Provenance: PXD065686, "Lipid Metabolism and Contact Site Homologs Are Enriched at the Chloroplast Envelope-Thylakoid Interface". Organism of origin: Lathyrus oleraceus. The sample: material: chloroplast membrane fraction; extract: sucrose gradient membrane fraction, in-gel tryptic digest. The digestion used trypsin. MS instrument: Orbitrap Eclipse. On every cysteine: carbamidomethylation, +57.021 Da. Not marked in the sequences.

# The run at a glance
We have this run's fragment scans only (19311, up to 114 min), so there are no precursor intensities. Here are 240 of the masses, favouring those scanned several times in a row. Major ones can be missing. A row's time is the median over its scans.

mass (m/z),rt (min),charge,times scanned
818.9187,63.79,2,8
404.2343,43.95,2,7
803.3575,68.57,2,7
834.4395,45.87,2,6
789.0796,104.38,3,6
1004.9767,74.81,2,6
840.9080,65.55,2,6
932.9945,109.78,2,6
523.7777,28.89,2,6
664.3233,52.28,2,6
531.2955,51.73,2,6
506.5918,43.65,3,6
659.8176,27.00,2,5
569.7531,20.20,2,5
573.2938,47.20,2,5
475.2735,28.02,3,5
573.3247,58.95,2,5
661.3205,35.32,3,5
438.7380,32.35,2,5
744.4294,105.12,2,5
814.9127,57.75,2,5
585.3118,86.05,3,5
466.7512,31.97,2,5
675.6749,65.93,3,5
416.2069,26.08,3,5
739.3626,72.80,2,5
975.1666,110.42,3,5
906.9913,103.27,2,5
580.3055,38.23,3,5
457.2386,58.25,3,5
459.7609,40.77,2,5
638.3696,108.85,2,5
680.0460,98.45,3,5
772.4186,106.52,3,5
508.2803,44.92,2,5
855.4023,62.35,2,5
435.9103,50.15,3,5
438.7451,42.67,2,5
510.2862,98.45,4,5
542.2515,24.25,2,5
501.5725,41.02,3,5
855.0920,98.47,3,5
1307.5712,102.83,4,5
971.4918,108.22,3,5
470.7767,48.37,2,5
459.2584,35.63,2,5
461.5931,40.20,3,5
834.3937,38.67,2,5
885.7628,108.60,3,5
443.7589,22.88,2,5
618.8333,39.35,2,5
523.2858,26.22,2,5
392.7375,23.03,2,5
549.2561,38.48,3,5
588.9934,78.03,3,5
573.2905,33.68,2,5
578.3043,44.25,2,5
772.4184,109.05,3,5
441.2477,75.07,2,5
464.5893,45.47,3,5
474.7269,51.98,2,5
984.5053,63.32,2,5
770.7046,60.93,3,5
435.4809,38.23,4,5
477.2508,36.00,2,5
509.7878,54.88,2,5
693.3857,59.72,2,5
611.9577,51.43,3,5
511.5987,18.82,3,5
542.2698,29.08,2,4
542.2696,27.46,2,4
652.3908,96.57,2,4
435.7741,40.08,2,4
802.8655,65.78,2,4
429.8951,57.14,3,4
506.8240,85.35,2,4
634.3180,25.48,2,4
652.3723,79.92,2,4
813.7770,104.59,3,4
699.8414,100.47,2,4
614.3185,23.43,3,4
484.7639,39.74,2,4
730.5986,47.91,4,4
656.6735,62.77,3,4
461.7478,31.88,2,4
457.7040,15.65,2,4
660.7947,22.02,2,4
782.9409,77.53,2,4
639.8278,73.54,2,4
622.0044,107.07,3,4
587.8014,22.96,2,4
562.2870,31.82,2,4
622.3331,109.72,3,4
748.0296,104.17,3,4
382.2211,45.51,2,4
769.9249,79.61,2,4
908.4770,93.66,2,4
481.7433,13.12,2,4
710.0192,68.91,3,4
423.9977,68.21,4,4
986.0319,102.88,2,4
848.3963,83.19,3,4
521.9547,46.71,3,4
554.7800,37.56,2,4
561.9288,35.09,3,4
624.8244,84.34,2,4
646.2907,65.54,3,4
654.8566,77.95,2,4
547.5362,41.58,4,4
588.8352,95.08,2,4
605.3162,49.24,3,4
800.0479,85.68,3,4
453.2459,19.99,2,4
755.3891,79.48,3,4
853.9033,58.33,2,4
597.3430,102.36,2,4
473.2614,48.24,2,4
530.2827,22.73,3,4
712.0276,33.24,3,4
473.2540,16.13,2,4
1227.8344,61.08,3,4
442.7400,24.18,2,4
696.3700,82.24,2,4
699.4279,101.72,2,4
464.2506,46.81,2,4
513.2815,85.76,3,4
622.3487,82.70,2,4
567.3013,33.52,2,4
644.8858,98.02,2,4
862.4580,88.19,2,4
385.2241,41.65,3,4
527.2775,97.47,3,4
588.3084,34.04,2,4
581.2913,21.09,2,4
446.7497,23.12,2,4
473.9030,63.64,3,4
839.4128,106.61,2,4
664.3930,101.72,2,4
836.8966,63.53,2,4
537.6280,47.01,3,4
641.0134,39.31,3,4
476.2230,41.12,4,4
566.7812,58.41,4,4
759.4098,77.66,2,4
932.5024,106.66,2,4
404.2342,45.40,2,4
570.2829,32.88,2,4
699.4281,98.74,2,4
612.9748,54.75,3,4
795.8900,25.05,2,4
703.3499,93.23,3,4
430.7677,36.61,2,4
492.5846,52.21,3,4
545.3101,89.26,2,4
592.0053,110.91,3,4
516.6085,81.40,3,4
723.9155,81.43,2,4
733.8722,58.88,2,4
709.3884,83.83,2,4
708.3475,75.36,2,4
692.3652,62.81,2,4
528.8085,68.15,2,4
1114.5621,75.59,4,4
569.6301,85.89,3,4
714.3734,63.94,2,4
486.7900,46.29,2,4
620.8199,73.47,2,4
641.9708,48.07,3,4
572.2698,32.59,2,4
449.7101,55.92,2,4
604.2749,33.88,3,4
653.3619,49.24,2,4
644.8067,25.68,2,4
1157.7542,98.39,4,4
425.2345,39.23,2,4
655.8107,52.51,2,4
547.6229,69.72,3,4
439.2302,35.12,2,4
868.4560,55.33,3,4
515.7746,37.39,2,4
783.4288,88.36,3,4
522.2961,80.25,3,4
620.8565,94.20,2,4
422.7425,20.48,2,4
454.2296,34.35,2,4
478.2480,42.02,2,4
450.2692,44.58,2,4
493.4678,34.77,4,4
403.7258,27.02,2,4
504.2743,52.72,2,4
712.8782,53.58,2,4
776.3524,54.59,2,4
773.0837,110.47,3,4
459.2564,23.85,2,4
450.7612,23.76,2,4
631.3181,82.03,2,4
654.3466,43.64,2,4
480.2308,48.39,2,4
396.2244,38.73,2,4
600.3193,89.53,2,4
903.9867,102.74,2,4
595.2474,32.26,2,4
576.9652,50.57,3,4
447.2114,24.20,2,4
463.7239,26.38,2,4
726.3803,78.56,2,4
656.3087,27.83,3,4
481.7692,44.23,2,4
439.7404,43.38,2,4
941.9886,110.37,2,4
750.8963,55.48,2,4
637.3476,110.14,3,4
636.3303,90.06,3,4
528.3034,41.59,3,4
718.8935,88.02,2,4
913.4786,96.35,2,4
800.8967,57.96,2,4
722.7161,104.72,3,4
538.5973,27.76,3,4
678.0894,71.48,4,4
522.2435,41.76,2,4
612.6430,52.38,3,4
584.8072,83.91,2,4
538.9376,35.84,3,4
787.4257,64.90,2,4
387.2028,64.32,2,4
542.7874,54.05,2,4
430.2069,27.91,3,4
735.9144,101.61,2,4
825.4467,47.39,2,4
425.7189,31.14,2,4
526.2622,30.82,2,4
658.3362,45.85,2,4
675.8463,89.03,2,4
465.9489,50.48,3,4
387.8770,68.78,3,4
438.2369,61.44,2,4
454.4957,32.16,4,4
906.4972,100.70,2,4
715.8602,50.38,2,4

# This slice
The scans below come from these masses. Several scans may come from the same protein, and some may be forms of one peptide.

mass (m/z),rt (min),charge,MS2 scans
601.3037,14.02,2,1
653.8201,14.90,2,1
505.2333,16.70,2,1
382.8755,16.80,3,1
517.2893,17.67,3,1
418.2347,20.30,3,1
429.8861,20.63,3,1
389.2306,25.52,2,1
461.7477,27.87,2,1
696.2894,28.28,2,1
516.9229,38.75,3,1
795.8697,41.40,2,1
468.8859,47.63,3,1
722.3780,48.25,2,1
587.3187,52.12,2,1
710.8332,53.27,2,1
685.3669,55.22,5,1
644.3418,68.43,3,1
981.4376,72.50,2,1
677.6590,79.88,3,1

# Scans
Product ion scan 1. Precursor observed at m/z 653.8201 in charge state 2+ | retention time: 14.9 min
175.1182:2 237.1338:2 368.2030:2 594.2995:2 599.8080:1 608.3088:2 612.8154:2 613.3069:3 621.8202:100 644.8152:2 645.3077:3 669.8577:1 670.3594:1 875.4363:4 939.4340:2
Leading candidate: GGPRPM[Oxidation]TFSGQR
Certainty: fairly high
Protein: peptidylprolyl isomerase (KIW84_036278, A0A9D4Y465)
Peak labels: 175.1182 -> y1; 368.2030 -> b4; 594.2995 -> y5; 621.8202 -> precursor-CH4SO(2+); 644.8152 -> precursor-H2O(2+); 645.3077 -> precursor-NH3(2+); 875.4363 -> y8-CH4SO; 939.4340 -> y8

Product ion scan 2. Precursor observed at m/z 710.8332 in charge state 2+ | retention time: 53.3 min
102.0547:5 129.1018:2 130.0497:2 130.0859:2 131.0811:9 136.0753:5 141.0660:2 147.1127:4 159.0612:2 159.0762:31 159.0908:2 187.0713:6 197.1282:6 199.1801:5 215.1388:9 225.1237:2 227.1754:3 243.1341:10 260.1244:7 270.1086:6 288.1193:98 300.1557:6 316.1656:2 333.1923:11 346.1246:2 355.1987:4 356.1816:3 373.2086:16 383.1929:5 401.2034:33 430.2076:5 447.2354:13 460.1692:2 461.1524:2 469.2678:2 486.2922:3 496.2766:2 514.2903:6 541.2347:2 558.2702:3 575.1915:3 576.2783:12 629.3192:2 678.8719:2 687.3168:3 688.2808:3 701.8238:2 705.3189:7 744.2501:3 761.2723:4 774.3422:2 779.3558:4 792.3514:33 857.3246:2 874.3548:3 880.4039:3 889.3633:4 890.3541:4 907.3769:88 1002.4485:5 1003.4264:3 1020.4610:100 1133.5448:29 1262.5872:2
Leading candidate: TGEIIDSEENWK
Certainty: high
Protein: Large ribosomal subunit protein uL24c (RPL24, P11893)
Peak labels: 102.0547 -> E immonium; 129.1018 -> y1-H2O; 130.0859 -> y1-NH3; 131.0811 -> a2; 141.0660 -> b2-H2O; 147.1127 -> y1; 159.0762 -> b2; 159.0908 -> W immonium; 187.0713 -> int GE; 199.1801 -> int II-CO; 215.1388 -> int EI-CO; 225.1237 -> int EI-H2O; 227.1754 -> int II; 243.1341 -> int EI; 260.1244 -> a3; 270.1086 -> b3-H2O; 288.1193 -> b3; 300.1557 -> int GEI; 316.1656 -> y2-NH3; 333.1923 -> y2; 346.1246 -> int SEE; 373.2086 -> a4; 383.1929 -> b4-H2O; 401.2034 -> b4; 430.2076 -> y3-NH3; 447.2354 -> y3; 460.1692 -> int SEEN; 461.1524 -> int DSEE; 486.2922 -> a5; 496.2766 -> b5-H2O; 514.2903 -> b5; 558.2702 -> y4-H2O; 576.2783 -> y4; 629.3192 -> b6; 687.3168 -> y5-H2O; 701.8238 -> precursor-H2O(2+); 705.3189 -> y5; 774.3422 -> y6-H2O; 792.3514 -> y6; 889.3633 -> y7-H2O; 890.3541 -> y7-NH3; 907.3769 -> y7; 1002.4485 -> y8-H2O; 1003.4264 -> y8-NH3; 1020.4610 -> y8; 1133.5448 -> y9; 1262.5872 -> y10

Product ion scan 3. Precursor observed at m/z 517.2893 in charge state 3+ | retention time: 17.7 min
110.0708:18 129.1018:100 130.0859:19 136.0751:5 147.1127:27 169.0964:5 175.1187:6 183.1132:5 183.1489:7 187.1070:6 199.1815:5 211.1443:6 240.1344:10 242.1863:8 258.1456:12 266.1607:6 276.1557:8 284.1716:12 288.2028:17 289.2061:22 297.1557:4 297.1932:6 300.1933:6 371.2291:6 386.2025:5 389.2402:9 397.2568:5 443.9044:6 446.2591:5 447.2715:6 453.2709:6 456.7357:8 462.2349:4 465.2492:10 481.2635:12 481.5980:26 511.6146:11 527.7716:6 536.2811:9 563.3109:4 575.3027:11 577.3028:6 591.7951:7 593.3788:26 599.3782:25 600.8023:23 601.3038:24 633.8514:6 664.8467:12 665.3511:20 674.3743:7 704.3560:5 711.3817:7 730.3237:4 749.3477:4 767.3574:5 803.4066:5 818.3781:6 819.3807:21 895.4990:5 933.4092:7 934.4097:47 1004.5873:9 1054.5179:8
Leading candidate: KECKPNSLPVLHK
Certainty: high
Protein: Large ribosomal subunit protein uL24c (RPL24, P11893)
Peak labels: 110.0708 -> H immonium; 129.1018 -> y1-H2O; 130.0859 -> y1-NH3; 147.1127 -> y1; 240.1344 -> b2-H2O; 258.1456 -> b2; 266.1607 -> y2-H2O; 284.1716 -> y2; 297.1932 -> y5(2+); 397.2568 -> y3; 447.2715 -> int PVLH; 511.6146 -> precursor-NH3(3+); 527.7716 -> b9(2+); 577.3028 -> b10(2+); 593.3788 -> y5; 633.8514 -> b11(2+); 711.3817 -> y12(2+); 1004.5873 -> y9

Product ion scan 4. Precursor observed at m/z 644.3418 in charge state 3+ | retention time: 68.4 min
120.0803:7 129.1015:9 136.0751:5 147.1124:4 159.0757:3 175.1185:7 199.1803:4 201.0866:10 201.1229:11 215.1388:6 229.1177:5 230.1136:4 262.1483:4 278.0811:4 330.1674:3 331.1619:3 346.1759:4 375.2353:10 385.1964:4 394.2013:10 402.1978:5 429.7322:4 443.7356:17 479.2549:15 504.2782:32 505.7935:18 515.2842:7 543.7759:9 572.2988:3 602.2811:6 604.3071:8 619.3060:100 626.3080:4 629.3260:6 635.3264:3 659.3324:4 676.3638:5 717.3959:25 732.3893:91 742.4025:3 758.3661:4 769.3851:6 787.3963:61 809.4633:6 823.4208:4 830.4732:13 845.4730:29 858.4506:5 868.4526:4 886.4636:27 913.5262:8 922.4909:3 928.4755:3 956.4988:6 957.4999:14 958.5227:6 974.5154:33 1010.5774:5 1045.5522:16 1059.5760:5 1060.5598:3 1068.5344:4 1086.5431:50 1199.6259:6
Leading candidate: no reliable match

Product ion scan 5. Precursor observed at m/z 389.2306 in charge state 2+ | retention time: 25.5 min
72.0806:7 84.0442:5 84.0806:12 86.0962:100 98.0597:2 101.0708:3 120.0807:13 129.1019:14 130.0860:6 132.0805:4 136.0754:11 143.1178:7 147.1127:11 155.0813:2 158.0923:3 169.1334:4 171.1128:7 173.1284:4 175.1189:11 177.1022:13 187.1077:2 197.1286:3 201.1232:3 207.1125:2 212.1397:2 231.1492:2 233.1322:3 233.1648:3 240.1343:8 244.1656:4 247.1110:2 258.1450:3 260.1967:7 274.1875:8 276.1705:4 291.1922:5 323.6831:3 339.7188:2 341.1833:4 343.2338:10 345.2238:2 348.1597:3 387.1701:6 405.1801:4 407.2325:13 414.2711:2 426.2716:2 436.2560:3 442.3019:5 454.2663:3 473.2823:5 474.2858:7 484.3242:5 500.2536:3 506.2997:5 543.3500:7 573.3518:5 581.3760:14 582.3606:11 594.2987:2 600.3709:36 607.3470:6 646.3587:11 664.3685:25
Leading candidate: IGTVM[Oxidation]LK
Certainty: high
Protein: N-acetyltransferase domain-containing protein (KIW84_074705, A0A9D4ZYH3)
Peak labels: 72.0806 -> V immonium; 84.0806 -> K-NH3 immonium; 86.0962 -> L/I immonium; 129.1019 -> y1-H2O; 130.0860 -> y1-NH3; 143.1178 -> a2; 147.1127 -> y1; 171.1128 -> b2; 173.1284 -> int TV-CO; 201.1232 -> int TV; 240.1343 -> int GTV-H2O; 244.1656 -> a3; 247.1110 -> int VM[Oxidation]; 258.1450 -> int GTV; 260.1967 -> y2; 323.6831 -> y6-H2O(2+); 343.2338 -> y3-CH4SO; 348.1597 -> int TVM[Oxidation]; 405.1801 -> int GTVM[Oxidation]; 407.2325 -> y3; 442.3019 -> y4-CH4SO; 454.2663 -> b5-CH4SO; 500.2536 -> b5-H2O; 506.2997 -> y4; 543.3500 -> y5-CH4SO; 600.3709 -> y6-CH4SO; 607.3470 -> y5; 646.3587 -> y6-H2O; 664.3685 -> y6

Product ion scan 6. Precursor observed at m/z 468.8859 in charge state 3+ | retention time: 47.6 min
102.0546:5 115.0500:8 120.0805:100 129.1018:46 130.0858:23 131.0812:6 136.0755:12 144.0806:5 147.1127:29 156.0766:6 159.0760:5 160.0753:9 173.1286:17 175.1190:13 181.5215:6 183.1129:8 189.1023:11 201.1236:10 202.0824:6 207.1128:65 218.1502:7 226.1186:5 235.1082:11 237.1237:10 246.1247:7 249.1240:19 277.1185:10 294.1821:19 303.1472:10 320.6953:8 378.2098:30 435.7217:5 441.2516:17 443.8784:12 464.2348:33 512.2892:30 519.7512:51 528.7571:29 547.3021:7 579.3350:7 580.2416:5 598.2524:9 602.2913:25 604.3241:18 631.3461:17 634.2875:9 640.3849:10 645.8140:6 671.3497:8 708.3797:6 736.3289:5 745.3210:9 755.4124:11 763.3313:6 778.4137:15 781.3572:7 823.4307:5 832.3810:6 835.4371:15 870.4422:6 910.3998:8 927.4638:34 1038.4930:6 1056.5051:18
Leading candidate: GGSFEGDDKAFFK
Certainty: high
Protein: peptidylprolyl isomerase (KIW84_036278, A0A9D4Y465)
Peak labels: 102.0546 -> E immonium; 115.0500 -> b2; 120.0805 -> F immonium; 129.1018 -> y1-H2O; 130.0858 -> y1-NH3; 147.1127 -> y1; 202.0824 -> b3; 207.1128 -> int SF-CO; 235.1082 -> int SF; 249.1240 -> int FE-CO; 277.1185 -> int FE; 294.1821 -> y2; 320.6953 -> y5(2+); 378.2098 -> y6(2+); 435.7217 -> y7(2+); 441.2516 -> y3; 464.2348 -> y8(2+); 512.2892 -> y4; 519.7512 -> y9-H2O(2+); 528.7571 -> y9(2+); 602.2913 -> y10(2+); 640.3849 -> y5; 645.8140 -> y11(2+); 755.4124 -> y6; 870.4422 -> y7; 927.4638 -> y8; 1038.4930 -> y9-H2O; 1056.5051 -> y9

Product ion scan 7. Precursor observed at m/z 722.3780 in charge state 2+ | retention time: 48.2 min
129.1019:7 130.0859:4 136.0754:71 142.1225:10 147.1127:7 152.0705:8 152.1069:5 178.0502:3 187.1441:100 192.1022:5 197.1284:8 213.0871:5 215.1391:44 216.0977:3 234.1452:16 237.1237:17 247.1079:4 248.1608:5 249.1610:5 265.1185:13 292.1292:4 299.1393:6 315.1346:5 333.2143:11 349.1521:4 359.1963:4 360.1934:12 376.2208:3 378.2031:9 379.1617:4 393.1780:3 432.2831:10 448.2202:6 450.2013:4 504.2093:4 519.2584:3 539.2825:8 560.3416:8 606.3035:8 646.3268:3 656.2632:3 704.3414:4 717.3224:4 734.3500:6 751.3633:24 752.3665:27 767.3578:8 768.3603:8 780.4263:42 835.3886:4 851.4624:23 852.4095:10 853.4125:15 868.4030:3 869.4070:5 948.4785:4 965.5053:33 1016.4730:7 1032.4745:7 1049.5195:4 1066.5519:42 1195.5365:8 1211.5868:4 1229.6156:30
Leading candidate: TLYTNAGYQVVSK
Certainty: high
Protein: N-acetyltransferase domain-containing protein (KIW84_074705, A0A9D4ZYH3)
Peak labels: 129.1019 -> y1-H2O; 130.0859 -> y1-NH3; 136.0754 -> Y immonium; 147.1127 -> y1; 187.1441 -> a2; 197.1284 -> b2-H2O; 215.1391 -> b2; 216.0977 -> int TN; 234.1452 -> y2; 237.1237 -> int YT-CO; 247.1079 -> int YT-H2O; 265.1185 -> int YT; 292.1292 -> int YQ; 333.2143 -> y3; 349.1521 -> int GYQ; 360.1934 -> b3-H2O; 378.2031 -> b3; 379.1617 -> int YTN; 432.2831 -> y4; 448.2202 -> int GYQV; 450.2013 -> int YTNA; 560.3416 -> y5; 606.3035 -> y11-H2O(2+); 646.3268 -> b6-H2O; 780.4263 -> y7; 851.4624 -> y8; 948.4785 -> y9-NH3; 965.5053 -> y9; 1049.5195 -> y10-NH3; 1066.5519 -> y10; 1229.6156 -> y11

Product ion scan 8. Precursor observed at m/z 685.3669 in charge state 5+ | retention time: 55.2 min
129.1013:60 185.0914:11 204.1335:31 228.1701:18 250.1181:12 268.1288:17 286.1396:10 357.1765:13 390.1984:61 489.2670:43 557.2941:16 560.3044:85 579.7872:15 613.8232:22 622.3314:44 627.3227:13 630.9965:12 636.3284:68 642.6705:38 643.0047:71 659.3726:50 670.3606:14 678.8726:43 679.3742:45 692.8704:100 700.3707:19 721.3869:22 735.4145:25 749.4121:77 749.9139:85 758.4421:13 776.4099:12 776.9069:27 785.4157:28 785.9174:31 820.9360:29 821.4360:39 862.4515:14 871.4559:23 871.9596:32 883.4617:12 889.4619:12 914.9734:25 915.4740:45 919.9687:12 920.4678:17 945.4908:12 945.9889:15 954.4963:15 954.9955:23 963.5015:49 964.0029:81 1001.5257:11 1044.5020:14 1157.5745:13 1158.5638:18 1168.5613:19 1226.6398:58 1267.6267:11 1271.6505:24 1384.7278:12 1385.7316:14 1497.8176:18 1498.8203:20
Leading candidate: VKEAEEKTEGGILLPSTAQSKPQGGEVVAVGEGK
Certainty: high
Protein: 20 kDa chaperonin, chloroplastic (KIW84_013778, A0A9D5GY82)
Peak labels: 129.1013 -> y1-H2O; 185.0914 -> int PS; 204.1335 -> y2; 228.1701 -> b2; 268.1288 -> int PST-H2O; 286.1396 -> int PST; 357.1765 -> int EGGI; 390.1984 -> y4; 489.2670 -> y5; 557.2941 -> b5; 560.3044 -> y6; 579.7872 -> b11(2+); 613.8232 -> y13(2+); 627.3227 -> b12-H2O(2+); 636.3284 -> b12(2+); 642.6705 -> y20(3+); 643.0047 -> y20(3+)+i; 659.3726 -> y7; 692.8704 -> b13(2+); 721.3869 -> y15(2+); 749.4121 -> b14(2+); 749.9139 -> b14(2+)+i; 758.4421 -> y8; 776.4099 -> y16-H2O(2+); 776.9069 -> y16-NH3(2+); 785.4157 -> y16(2+); 785.9174 -> y16(2+)+i; 820.9360 -> y17(2+); 821.4360 -> y17(2+)+i; 862.4515 -> y18-H2O(2+); 871.4559 -> y18(2+); 871.9596 -> y18(2+)+i; 883.4617 -> b17-NH3(2+); 914.9734 -> y19(2+); 915.4740 -> b8; 954.4963 -> y20-H2O(2+); 954.9955 -> y20-NH3(2+); 963.5015 -> y20(2+); 964.0029 -> y20(2+)+i; 1001.5257 -> y11; 1158.5638 -> b11; 1226.6398 -> y13; 1271.6505 -> b12; 1384.7278 -> b13; 1385.7316 -> b13+i; 1497.8176 -> b14; 1498.8203 -> b14+i

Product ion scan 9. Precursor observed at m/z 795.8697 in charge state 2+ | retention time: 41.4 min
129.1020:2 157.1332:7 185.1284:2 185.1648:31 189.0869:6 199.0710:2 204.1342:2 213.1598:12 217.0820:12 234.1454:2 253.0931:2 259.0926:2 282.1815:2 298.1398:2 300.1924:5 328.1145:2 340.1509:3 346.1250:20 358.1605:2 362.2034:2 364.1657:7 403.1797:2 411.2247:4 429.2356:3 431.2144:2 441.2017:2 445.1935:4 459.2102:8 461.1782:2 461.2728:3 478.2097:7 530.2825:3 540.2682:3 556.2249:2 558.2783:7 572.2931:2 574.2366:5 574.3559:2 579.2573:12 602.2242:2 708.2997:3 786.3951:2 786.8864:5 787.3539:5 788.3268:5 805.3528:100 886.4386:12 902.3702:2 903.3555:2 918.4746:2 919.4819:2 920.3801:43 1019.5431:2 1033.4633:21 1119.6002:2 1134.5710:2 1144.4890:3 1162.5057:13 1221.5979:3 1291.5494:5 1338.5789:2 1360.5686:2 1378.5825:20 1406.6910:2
Leading candidate: LVSEEIDPETNCGK
Certainty: high
Protein: Lipoxygenase (KIW84_071989, A0A9D4VJQ2)
Peak labels: 129.1020 -> y1-H2O; 185.1648 -> a2; 189.0869 -> int SE-CO; 199.0710 -> int SE-H2O; 204.1342 -> y2; 213.1598 -> b2; 217.0820 -> int SE; 259.0926 -> int EE; 282.1815 -> b3-H2O; 300.1924 -> b3; 328.1145 -> int SEE-H2O; 340.1509 -> int EID-H2O; 346.1250 -> int SEE; 358.1605 -> int EID; 364.1657 -> y3; 403.1797 -> y7(2+); 411.2247 -> b4-H2O; 429.2356 -> b4; 445.1935 -> int VSEE; 459.2102 -> int SEEI; 461.1782 -> y4-NH3; 478.2097 -> y4; 530.2825 -> a5; 540.2682 -> b5-H2O; 558.2783 -> b5; 579.2573 -> y5; 602.2242 -> int PETNC; 708.2997 -> y6; 786.3951 -> b7; 787.3539 -> precursor-NH3(2+); 788.3268 -> y7-NH3; 805.3528 -> y7; 902.3702 -> y8-H2O; 903.3555 -> y8-NH3; 920.3801 -> y8; 1033.4633 -> y9; 1144.4890 -> y10-H2O; 1162.5057 -> y10; 1291.5494 -> y11; 1360.5686 -> y12-H2O; 1378.5825 -> y12

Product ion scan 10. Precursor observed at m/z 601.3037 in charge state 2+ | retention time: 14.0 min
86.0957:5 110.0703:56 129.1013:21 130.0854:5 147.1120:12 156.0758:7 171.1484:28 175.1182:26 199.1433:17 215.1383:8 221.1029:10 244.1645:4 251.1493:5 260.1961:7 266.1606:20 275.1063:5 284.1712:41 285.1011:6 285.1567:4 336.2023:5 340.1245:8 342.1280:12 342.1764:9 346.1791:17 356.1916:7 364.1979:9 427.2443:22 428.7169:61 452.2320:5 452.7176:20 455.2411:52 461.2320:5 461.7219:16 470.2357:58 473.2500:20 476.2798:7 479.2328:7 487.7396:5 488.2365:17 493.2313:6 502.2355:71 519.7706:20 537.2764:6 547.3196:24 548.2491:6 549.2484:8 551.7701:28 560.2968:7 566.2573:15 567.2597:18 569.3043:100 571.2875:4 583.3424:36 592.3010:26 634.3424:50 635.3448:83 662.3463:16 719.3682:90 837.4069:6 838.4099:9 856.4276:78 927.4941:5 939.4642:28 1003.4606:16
Leading candidate: VVM[Oxidation]HGDATSIR
Certainty: high
Protein: ABC transporter I member 10 (KIW84_052005, A0A9D4WQY7)
Peak labels: 86.0957 -> L/I immonium; 110.0703 -> H immonium; 171.1484 -> a2; 175.1182 -> y1; 199.1433 -> b2; 285.1011 -> int M[Oxidation]H; 346.1791 -> b3; 428.7169 -> y8(2+); 470.2357 -> y9-CH4SO(2+); 476.2798 -> y4; 493.2313 -> y9-H2O(2+); 502.2355 -> y9(2+); 519.7706 -> y10-CH4SO(2+); 547.3196 -> y5; 551.7701 -> y10(2+); 569.3043 -> precursor-CH4SO(2+); 592.3010 -> precursor-H2O(2+); 662.3463 -> y6; 719.3682 -> y7; 838.4099 -> y8-H2O; 856.4276 -> y8; 939.4642 -> y9-CH4SO; 1003.4606 -> y9

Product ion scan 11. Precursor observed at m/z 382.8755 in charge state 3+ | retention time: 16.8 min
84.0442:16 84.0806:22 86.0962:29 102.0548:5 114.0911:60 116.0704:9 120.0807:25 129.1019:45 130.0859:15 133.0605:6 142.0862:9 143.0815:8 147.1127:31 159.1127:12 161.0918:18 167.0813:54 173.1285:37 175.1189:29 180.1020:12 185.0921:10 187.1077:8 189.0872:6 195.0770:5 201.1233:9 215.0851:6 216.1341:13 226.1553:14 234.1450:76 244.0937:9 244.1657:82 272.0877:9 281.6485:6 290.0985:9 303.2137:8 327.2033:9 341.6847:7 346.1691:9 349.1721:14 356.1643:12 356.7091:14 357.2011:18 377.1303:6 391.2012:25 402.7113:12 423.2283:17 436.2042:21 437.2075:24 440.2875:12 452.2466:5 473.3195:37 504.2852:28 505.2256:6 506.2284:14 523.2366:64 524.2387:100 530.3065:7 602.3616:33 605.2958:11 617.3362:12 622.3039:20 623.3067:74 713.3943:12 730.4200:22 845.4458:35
Leading candidate: TSLDQEGIKR
Certainty: high
Protein: S1 motif domain-containing protein (KIW84_052914, A0A9D4WRB1)
Peak labels: 84.0442 -> E-H2O immonium; 84.0806 -> K-NH3 immonium; 86.0962 -> L/I immonium; 102.0548 -> E immonium; 161.0918 -> a2; 175.1189 -> y1; 189.0872 -> b2; 303.2137 -> y2; 356.7091 -> y6-H2O(2+); 357.2011 -> y6-NH3(2+); 423.2283 -> y7(2+); 473.3195 -> y4; 602.3616 -> y5; 713.3943 -> y6-NH3; 730.4200 -> y6; 845.4458 -> y7

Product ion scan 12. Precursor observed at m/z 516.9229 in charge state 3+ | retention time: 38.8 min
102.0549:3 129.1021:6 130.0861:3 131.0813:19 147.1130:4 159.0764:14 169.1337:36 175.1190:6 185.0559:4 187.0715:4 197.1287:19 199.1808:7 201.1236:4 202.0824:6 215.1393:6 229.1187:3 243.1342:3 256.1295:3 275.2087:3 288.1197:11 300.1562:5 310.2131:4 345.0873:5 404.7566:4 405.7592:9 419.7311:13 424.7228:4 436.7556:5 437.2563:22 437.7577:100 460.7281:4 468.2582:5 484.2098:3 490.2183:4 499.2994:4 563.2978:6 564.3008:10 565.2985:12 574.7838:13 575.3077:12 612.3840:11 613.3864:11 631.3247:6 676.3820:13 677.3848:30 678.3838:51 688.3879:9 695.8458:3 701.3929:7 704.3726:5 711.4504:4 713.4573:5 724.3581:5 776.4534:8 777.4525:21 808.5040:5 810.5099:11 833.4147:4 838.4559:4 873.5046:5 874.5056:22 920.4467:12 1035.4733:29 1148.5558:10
Against scan 2, this peptide measures about 128.10 Da heavier. Recurring here: scan 2's b2, b3 and y1. Shifted by that mass: scan 2's y4 to 704.3726 (y5 here), y5 to 833.4147 (y6 here), y6 to 920.4467 (y7 here), y7 to 1035.4733 (y8 here), y8 to 1148.5558 (y9 here).
Leading candidate: TGEIIDSEENWKK
Certainty: high
Protein: Large ribosomal subunit protein uL24c (RPL24, P11893)
Peak labels: 102.0549 -> E immonium; 129.1021 -> y1-H2O; 130.0861 -> y1-NH3; 131.0813 -> a2; 147.1130 -> y1; 159.0764 -> b2; 275.2087 -> y2; 288.1197 -> b3; 300.1562 -> int GEI; 460.7281 -> y7(2+); 574.7838 -> y9(2+); 631.3247 -> y10(2+); 695.8458 -> y11(2+); 704.3726 -> y5; 724.3581 -> y12(2+); 833.4147 -> y6; 920.4467 -> y7; 1035.4733 -> y8; 1148.5558 -> y9

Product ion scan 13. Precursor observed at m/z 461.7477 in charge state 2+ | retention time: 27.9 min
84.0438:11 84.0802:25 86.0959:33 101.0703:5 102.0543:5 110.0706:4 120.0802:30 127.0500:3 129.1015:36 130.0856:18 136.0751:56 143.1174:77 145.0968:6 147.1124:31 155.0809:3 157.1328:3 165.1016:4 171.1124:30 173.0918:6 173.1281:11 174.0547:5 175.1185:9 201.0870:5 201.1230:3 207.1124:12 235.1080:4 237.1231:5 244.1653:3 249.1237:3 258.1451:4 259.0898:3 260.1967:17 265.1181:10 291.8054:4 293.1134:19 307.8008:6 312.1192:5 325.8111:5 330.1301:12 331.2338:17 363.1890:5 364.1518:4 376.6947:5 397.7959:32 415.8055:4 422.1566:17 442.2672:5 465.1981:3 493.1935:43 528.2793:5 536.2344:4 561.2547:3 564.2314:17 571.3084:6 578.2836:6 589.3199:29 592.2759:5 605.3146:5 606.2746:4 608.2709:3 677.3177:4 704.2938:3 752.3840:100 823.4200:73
Leading candidate: VAYEEAIK
Certainty: high
Protein: TraB domain-containing protein (KIW84_075346, A0A9D5A1T1)
Peak labels: 84.0438 -> E-H2O immonium; 84.0802 -> K-NH3 immonium; 86.0959 -> L/I immonium; 102.0543 -> E immonium; 129.1015 -> y1-H2O; 130.0856 -> y1-NH3; 136.0751 -> Y immonium; 143.1174 -> a2; 147.1124 -> y1; 171.1124 -> b2; 173.0918 -> int EA-CO; 201.0870 -> int EA; 207.1124 -> int AY-CO; 235.1080 -> int AY; 259.0898 -> int EE; 260.1967 -> y2; 265.1181 -> int YE-CO; 293.1134 -> int YE; 312.1192 -> int EEA-H2O; 330.1301 -> int EEA; 331.2338 -> y3; 364.1518 -> int AYE; 376.6947 -> y6(2+); 422.1566 -> int YEE; 442.2672 -> y4-H2O; 493.1935 -> int AYEE; 571.3084 -> y5-H2O; 589.3199 -> y5; 752.3840 -> y6; 823.4200 -> y7

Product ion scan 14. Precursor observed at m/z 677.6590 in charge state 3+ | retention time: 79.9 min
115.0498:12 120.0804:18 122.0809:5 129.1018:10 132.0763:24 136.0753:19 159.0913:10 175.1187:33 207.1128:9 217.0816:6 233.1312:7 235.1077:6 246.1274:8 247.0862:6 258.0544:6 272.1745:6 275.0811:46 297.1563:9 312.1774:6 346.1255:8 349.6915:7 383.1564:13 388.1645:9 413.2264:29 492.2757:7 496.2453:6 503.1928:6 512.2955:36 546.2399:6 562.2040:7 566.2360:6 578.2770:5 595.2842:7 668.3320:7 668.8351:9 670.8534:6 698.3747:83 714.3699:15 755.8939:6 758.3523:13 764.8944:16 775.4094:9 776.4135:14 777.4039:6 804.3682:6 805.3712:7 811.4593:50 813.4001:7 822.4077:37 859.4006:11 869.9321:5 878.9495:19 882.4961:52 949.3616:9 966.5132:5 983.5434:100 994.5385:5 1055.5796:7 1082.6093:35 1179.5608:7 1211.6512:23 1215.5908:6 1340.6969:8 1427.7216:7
Leading candidate: NCLDTSEEVTALWVTHR
Certainty: high
Protein: ABC transporter I member 10 (KIW84_052005, A0A9D4WQY7)
Peak labels: 159.0913 -> W immonium; 175.1187 -> y1; 217.0816 -> int DT; 247.0862 -> a2; 258.0544 -> b2-NH3; 275.0811 -> b2; 312.1774 -> y2; 346.1255 -> int SEE; 349.6915 -> y5(2+); 388.1645 -> b3; 413.2264 -> y3; 492.2757 -> y8(2+); 503.1928 -> b4; 512.2955 -> y4; 670.8534 -> y11(2+); 698.3747 -> y5; 714.3699 -> y12(2+); 755.8939 -> y13-H2O(2+); 764.8944 -> y13(2+); 811.4593 -> y6; 813.4001 -> y14-H2O(2+); 822.4077 -> y14(2+); 878.9495 -> y15(2+); 882.4961 -> y7; 949.3616 -> b8; 966.5132 -> y8-NH3; 983.5434 -> y8; 1082.6093 -> y9; 1211.6512 -> y10; 1340.6969 -> y11; 1427.7216 -> y12

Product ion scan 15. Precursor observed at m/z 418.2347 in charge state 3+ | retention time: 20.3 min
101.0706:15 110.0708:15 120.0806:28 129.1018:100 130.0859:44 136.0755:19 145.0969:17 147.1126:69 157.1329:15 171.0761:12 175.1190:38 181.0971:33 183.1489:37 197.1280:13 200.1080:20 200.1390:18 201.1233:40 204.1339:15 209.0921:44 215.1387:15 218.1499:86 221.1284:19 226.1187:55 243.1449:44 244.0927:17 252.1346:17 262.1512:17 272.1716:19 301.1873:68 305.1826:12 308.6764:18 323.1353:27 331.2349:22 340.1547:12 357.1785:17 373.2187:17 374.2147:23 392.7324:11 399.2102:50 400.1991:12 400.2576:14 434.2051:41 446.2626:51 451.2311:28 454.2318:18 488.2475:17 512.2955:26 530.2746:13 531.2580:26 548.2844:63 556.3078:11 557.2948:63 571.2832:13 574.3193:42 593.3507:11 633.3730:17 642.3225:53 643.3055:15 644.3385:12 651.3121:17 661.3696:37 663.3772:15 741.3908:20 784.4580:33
Leading candidate: EPNKPIQDIAK
Certainty: high
Protein: S1 motif domain-containing protein (KIW84_052914, A0A9D4WRB1)
Peak labels: 101.0706 -> Q immonium; 129.1018 -> y1-H2O; 130.0859 -> y1-NH3; 147.1126 -> y1; 200.1390 -> y2-H2O; 201.1233 -> y2-NH3; 209.0921 -> b2-H2O; 218.1499 -> y2; 226.1187 -> b4-H2O(2+); 323.1353 -> b3-H2O; 331.2349 -> y3; 357.1785 -> int IQD; 392.7324 -> y7(2+); 446.2626 -> y4; 451.2311 -> b4-H2O; 454.2318 -> int PIQD; 548.2844 -> b5-H2O; 556.3078 -> y5-H2O; 557.2948 -> y5-NH3; 574.3193 -> y5; 661.3696 -> b6-H2O; 784.4580 -> y7

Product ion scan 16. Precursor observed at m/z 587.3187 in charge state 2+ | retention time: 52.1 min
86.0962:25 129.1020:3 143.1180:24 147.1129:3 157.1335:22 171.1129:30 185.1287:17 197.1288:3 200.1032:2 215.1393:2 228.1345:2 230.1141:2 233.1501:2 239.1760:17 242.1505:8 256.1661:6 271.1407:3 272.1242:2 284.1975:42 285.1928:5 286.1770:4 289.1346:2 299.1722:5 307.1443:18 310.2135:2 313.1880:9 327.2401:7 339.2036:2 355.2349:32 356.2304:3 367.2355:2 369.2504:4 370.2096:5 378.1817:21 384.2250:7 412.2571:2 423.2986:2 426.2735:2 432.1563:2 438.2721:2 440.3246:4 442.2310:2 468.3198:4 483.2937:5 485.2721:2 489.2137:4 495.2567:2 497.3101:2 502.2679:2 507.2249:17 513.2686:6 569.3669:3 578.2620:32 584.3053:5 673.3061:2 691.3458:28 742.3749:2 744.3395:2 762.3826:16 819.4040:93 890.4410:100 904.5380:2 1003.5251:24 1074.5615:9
Leading candidate: VAIAGALAEACK
Certainty: high
Protein: ABC transporter I member 10 (KIW84_052005, A0A9D4WQY7)
Peak labels: 86.0962 -> L/I immonium; 129.1020 -> y1-H2O; 143.1180 -> a2; 147.1129 -> y1; 157.1335 -> int AI-CO; 171.1129 -> b2; 185.1287 -> int AI; 200.1032 -> int AGA; 242.1505 -> int IAG; 256.1661 -> int AIA; 272.1242 -> int AEA; 284.1975 -> b3; 289.1346 -> y2-H2O; 307.1443 -> y2; 313.1880 -> int AIAG; 327.2401 -> a4; 355.2349 -> b4; 378.1817 -> y3; 412.2571 -> b5; 432.1563 -> int AEAC; 483.2937 -> b6; 489.2137 -> y4-H2O; 502.2679 -> y10(2+); 507.2249 -> y4; 578.2620 -> y5; 691.3458 -> y6; 762.3826 -> y7; 819.4040 -> y8; 890.4410 -> y9; 1003.5251 -> y10; 1074.5615 -> y11

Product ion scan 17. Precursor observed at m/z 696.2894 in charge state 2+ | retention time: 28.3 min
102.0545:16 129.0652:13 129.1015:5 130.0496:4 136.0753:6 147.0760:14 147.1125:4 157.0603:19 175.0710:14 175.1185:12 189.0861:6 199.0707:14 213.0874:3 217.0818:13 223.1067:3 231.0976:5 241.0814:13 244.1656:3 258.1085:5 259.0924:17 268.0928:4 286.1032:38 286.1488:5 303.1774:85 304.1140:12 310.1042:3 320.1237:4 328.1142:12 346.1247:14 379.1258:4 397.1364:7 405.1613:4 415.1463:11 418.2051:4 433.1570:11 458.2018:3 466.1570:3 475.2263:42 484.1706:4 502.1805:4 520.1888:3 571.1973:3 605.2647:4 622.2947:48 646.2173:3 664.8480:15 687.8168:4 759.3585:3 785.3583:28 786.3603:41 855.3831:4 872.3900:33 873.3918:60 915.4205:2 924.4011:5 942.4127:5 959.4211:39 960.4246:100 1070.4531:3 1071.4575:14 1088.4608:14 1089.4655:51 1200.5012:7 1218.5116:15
Leading candidate: SSEESSYFGDQR
Certainty: high
Protein: N-acetyltransferase domain-containing protein (KIW84_074705, A0A9D4ZYH3)
Peak labels: 102.0545 -> E immonium; 136.0753 -> Y immonium; 147.0760 -> a2; 157.0603 -> b2-H2O; 175.0710 -> b2; 175.1185 -> y1; 189.0861 -> int SE-CO; 199.0707 -> int SE-H2O; 217.0818 -> int SE; 231.0976 -> int EE-CO; 241.0814 -> int EE-H2O; 259.0924 -> int EE; 286.1032 -> b3-H2O; 286.1488 -> y2-NH3; 303.1774 -> y2; 304.1140 -> b3; 320.1237 -> int FGD; 328.1142 -> int SEE-H2O; 346.1247 -> int SEE; 405.1613 -> a4; 415.1463 -> b4-H2O; 418.2051 -> y3; 433.1570 -> b4; 458.2018 -> y4-NH3; 475.2263 -> y4; 502.1805 -> b5-H2O; 520.1888 -> b5; 605.2647 -> y5-NH3; 622.2947 -> y5; 785.3583 -> y6; 872.3900 -> y7; 959.4211 -> y8; 1070.4531 -> y9-H2O; 1088.4608 -> y9

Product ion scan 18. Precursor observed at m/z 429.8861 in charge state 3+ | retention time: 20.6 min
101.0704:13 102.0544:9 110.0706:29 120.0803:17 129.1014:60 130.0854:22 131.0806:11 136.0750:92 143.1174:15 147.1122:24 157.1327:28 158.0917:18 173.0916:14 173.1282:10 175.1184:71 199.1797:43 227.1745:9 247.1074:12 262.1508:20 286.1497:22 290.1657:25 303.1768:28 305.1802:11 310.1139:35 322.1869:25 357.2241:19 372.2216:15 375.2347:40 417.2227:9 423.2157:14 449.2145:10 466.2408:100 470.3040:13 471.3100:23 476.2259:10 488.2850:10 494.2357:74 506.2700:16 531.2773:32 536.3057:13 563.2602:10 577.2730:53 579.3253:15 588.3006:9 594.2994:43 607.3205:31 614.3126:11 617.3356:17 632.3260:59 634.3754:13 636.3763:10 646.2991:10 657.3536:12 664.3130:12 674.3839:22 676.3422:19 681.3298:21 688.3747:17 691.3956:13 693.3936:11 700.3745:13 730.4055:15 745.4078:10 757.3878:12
Leading candidate: ALHGDISQYQR
Certainty: high
Protein: DEAD-box ATP-dependent RNA helicase 3 (KIW84_064259, A0A9D4WDV2)
Peak labels: 101.0704 -> Q immonium; 110.0706 -> H immonium; 136.0750 -> Y immonium; 157.1327 -> a2; 158.0917 -> y1-NH3; 175.1184 -> y1; 286.1497 -> y2-NH3; 303.1768 -> y2; 310.1139 -> int HGD; 322.1869 -> b3; 449.2145 -> y3-NH3; 466.2408 -> y3; 476.2259 -> b5-H2O; 494.2357 -> b5; 577.2730 -> y4-NH3; 579.3253 -> a6; 594.2994 -> y4; 607.3205 -> b6; 676.3422 -> b7-H2O; 681.3298 -> y5

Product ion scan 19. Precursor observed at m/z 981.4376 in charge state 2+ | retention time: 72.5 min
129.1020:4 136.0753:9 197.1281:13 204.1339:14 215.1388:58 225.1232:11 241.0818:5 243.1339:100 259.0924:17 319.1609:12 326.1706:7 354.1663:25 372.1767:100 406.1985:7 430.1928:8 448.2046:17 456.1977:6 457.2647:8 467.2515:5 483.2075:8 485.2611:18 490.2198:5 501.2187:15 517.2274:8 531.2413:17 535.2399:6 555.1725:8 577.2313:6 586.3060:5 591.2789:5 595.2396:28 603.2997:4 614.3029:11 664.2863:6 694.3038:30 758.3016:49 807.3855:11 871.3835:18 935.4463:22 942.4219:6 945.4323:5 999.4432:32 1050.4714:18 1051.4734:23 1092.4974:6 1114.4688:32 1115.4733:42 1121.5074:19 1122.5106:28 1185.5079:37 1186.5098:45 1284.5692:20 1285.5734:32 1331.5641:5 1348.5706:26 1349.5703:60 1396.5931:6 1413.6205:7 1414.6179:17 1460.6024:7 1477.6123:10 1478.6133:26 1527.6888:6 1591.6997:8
Leading candidate: LEELEYADGAIYM[Oxidation]EDGK
Certainty: high
Protein: ABC transporter I member 10 (KIW84_052005, A0A9D4WQY7)
Peak labels: 129.1020 -> y1-H2O; 136.0753 -> Y immonium; 204.1339 -> y2; 215.1388 -> a2; 225.1232 -> b2-H2O; 241.0818 -> int EE-H2O; 243.1339 -> b2; 259.0924 -> int EE; 319.1609 -> y3; 354.1663 -> b3-H2O; 372.1767 -> b3; 406.1985 -> int LEY; 430.1928 -> y4-H2O; 448.2046 -> y4; 457.2647 -> a4; 467.2515 -> b4-H2O; 485.2611 -> b4; 501.2187 -> int EELE; 531.2413 -> y5-CH4SO; 535.2399 -> int ELEY; 555.1725 -> int YM[Oxidation]ED; 577.2313 -> y5-H2O; 586.3060 -> a5; 595.2396 -> y5; 614.3029 -> b5; 694.3038 -> y6-CH4SO; 758.3016 -> y6; 807.3855 -> y7-CH4SO; 871.3835 -> y7; 935.4463 -> y9-CH4SO; 942.4219 -> y8; 999.4432 -> y9; 1050.4714 -> y10-CH4SO; 1051.4734 -> y10-CH4SO+i; 1114.4688 -> y10; 1115.4733 -> y10+i; 1121.5074 -> y11-CH4SO; 1185.5079 -> y11; 1186.5098 -> y11+i; 1284.5692 -> y12-CH4SO; 1348.5706 -> y12; 1413.6205 -> y13-CH4SO; 1477.6123 -> y13

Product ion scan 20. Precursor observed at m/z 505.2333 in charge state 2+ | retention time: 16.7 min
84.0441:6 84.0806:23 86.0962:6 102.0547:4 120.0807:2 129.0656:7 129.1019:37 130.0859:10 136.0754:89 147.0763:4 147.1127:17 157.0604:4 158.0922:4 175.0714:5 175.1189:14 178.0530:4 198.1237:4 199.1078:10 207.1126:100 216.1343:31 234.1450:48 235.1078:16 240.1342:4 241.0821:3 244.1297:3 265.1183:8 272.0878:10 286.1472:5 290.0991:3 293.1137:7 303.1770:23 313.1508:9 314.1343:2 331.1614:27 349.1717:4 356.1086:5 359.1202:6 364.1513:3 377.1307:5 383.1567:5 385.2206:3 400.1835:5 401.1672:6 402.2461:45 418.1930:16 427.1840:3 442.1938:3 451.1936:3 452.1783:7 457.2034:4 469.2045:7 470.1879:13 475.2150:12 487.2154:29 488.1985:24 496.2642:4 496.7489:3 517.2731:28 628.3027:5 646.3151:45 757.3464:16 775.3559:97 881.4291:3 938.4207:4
Leading candidate: AYEEDVGAR
Certainty: high
Protein: N-acetyltransferase domain-containing protein (KIW84_074705, A0A9D4ZYH3)
Peak labels: 84.0441 -> E-H2O immonium; 102.0547 -> E immonium; 129.0656 -> int GA; 136.0754 -> Y immonium; 158.0922 -> y1-NH3; 175.1189 -> y1; 207.1126 -> a2; 235.1078 -> b2; 265.1183 -> int YE-CO; 286.1472 -> y3-NH3; 293.1137 -> int YE; 303.1770 -> y3; 364.1513 -> b3; 385.2206 -> y4-NH3; 401.1672 -> int EDVG; 402.2461 -> y4; 517.2731 -> y5; 628.3027 -> y6-H2O; 646.3151 -> y6; 757.3464 -> y7-H2O; 775.3559 -> y7; 938.4207 -> y8

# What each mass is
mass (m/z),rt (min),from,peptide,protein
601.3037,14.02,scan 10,VVM[Oxidation]HGDATSIR,ABC transporter I member 10 (A0A9D4WQY7)
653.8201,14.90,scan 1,GGPRPM[Oxidation]TFSGQR,peptidylprolyl isomerase (A0A9D4Y465)
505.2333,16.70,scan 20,AYEEDVGAR,N-acetyltransferase domain-containing protein (A0A9D4ZYH3)
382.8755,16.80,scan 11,TSLDQEGIKR,S1 motif domain-containing protein (A0A9D4WRB1)
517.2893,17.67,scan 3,KECKPNSLPVLHK,RPL24
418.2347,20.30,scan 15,EPNKPIQDIAK,S1 motif domain-containing protein (A0A9D4WRB1)
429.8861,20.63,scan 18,ALHGDISQYQR,DEAD-box ATP-dependent RNA helicase 3 (A0A9D4WDV2)
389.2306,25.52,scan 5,IGTVM[Oxidation]LK,N-acetyltransferase domain-containing protein (A0A9D4ZYH3)
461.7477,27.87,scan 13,VAYEEAIK,TraB domain-containing protein (A0A9D5A1T1)
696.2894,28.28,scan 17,SSEESSYFGDQR,N-acetyltransferase domain-containing protein (A0A9D4ZYH3)
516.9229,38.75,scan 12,TGEIIDSEENWKK,RPL24
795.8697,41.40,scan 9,LVSEEIDPETNCGK,Lipoxygenase (A0A9D4VJQ2)
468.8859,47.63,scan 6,GGSFEGDDKAFFK,peptidylprolyl isomerase (A0A9D4Y465)
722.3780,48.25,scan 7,TLYTNAGYQVVSK,N-acetyltransferase domain-containing protein (A0A9D4ZYH3)
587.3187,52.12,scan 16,VAIAGALAEACK,ABC transporter I member 10 (A0A9D4WQY7)
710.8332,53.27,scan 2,TGEIIDSEENWK,RPL24
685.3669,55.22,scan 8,VKEAEEKTEGGILLPSTAQSKPQGGEVVAVGEGK,"20 kDa chaperonin, chloroplastic (A0A9D5GY82)"
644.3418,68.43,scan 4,unassigned,-
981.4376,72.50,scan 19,LEELEYADGAIYM[Oxidation]EDGK,ABC transporter I member 10 (A0A9D4WQY7)
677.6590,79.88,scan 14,NCLDTSEEVTALWVTHR,ABC transporter I member 10 (A0A9D4WQY7)

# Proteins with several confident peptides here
- Scans 1 and 6: 2 peptides of peptidylprolyl isomerase (KIW84_036278, A0A9D4Y465). These scans cover residues 138-150 and 193-204 of its 232 residues.
- Scans 2, 3 and 12: 3 peptides of Large ribosomal subunit protein uL24c (RPL24, P11893). These scans cover residues 58-70 and 168-180 of its 194 residues.
- Scans 5, 7, 17 and 20: 4 peptides of N-acetyltransferase domain-containing protein (KIW84_074705, A0A9D4ZYH3). These scans cover residues 55-66, 208-214 and 232-253 of its 278 residues.
- Scans 10, 14, 16 and 19: 4 peptides of ABC transporter I member 10 (KIW84_052005, A0A9D4WQY7). These scans cover residues 181-192 and 217-261 of its 277 residues.
- Scans 11 and 15: 2 peptides of S1 motif domain-containing protein (KIW84_052914, A0A9D4WRB1). These scans cover residues 148-158 and 374-383 of its 393 residues.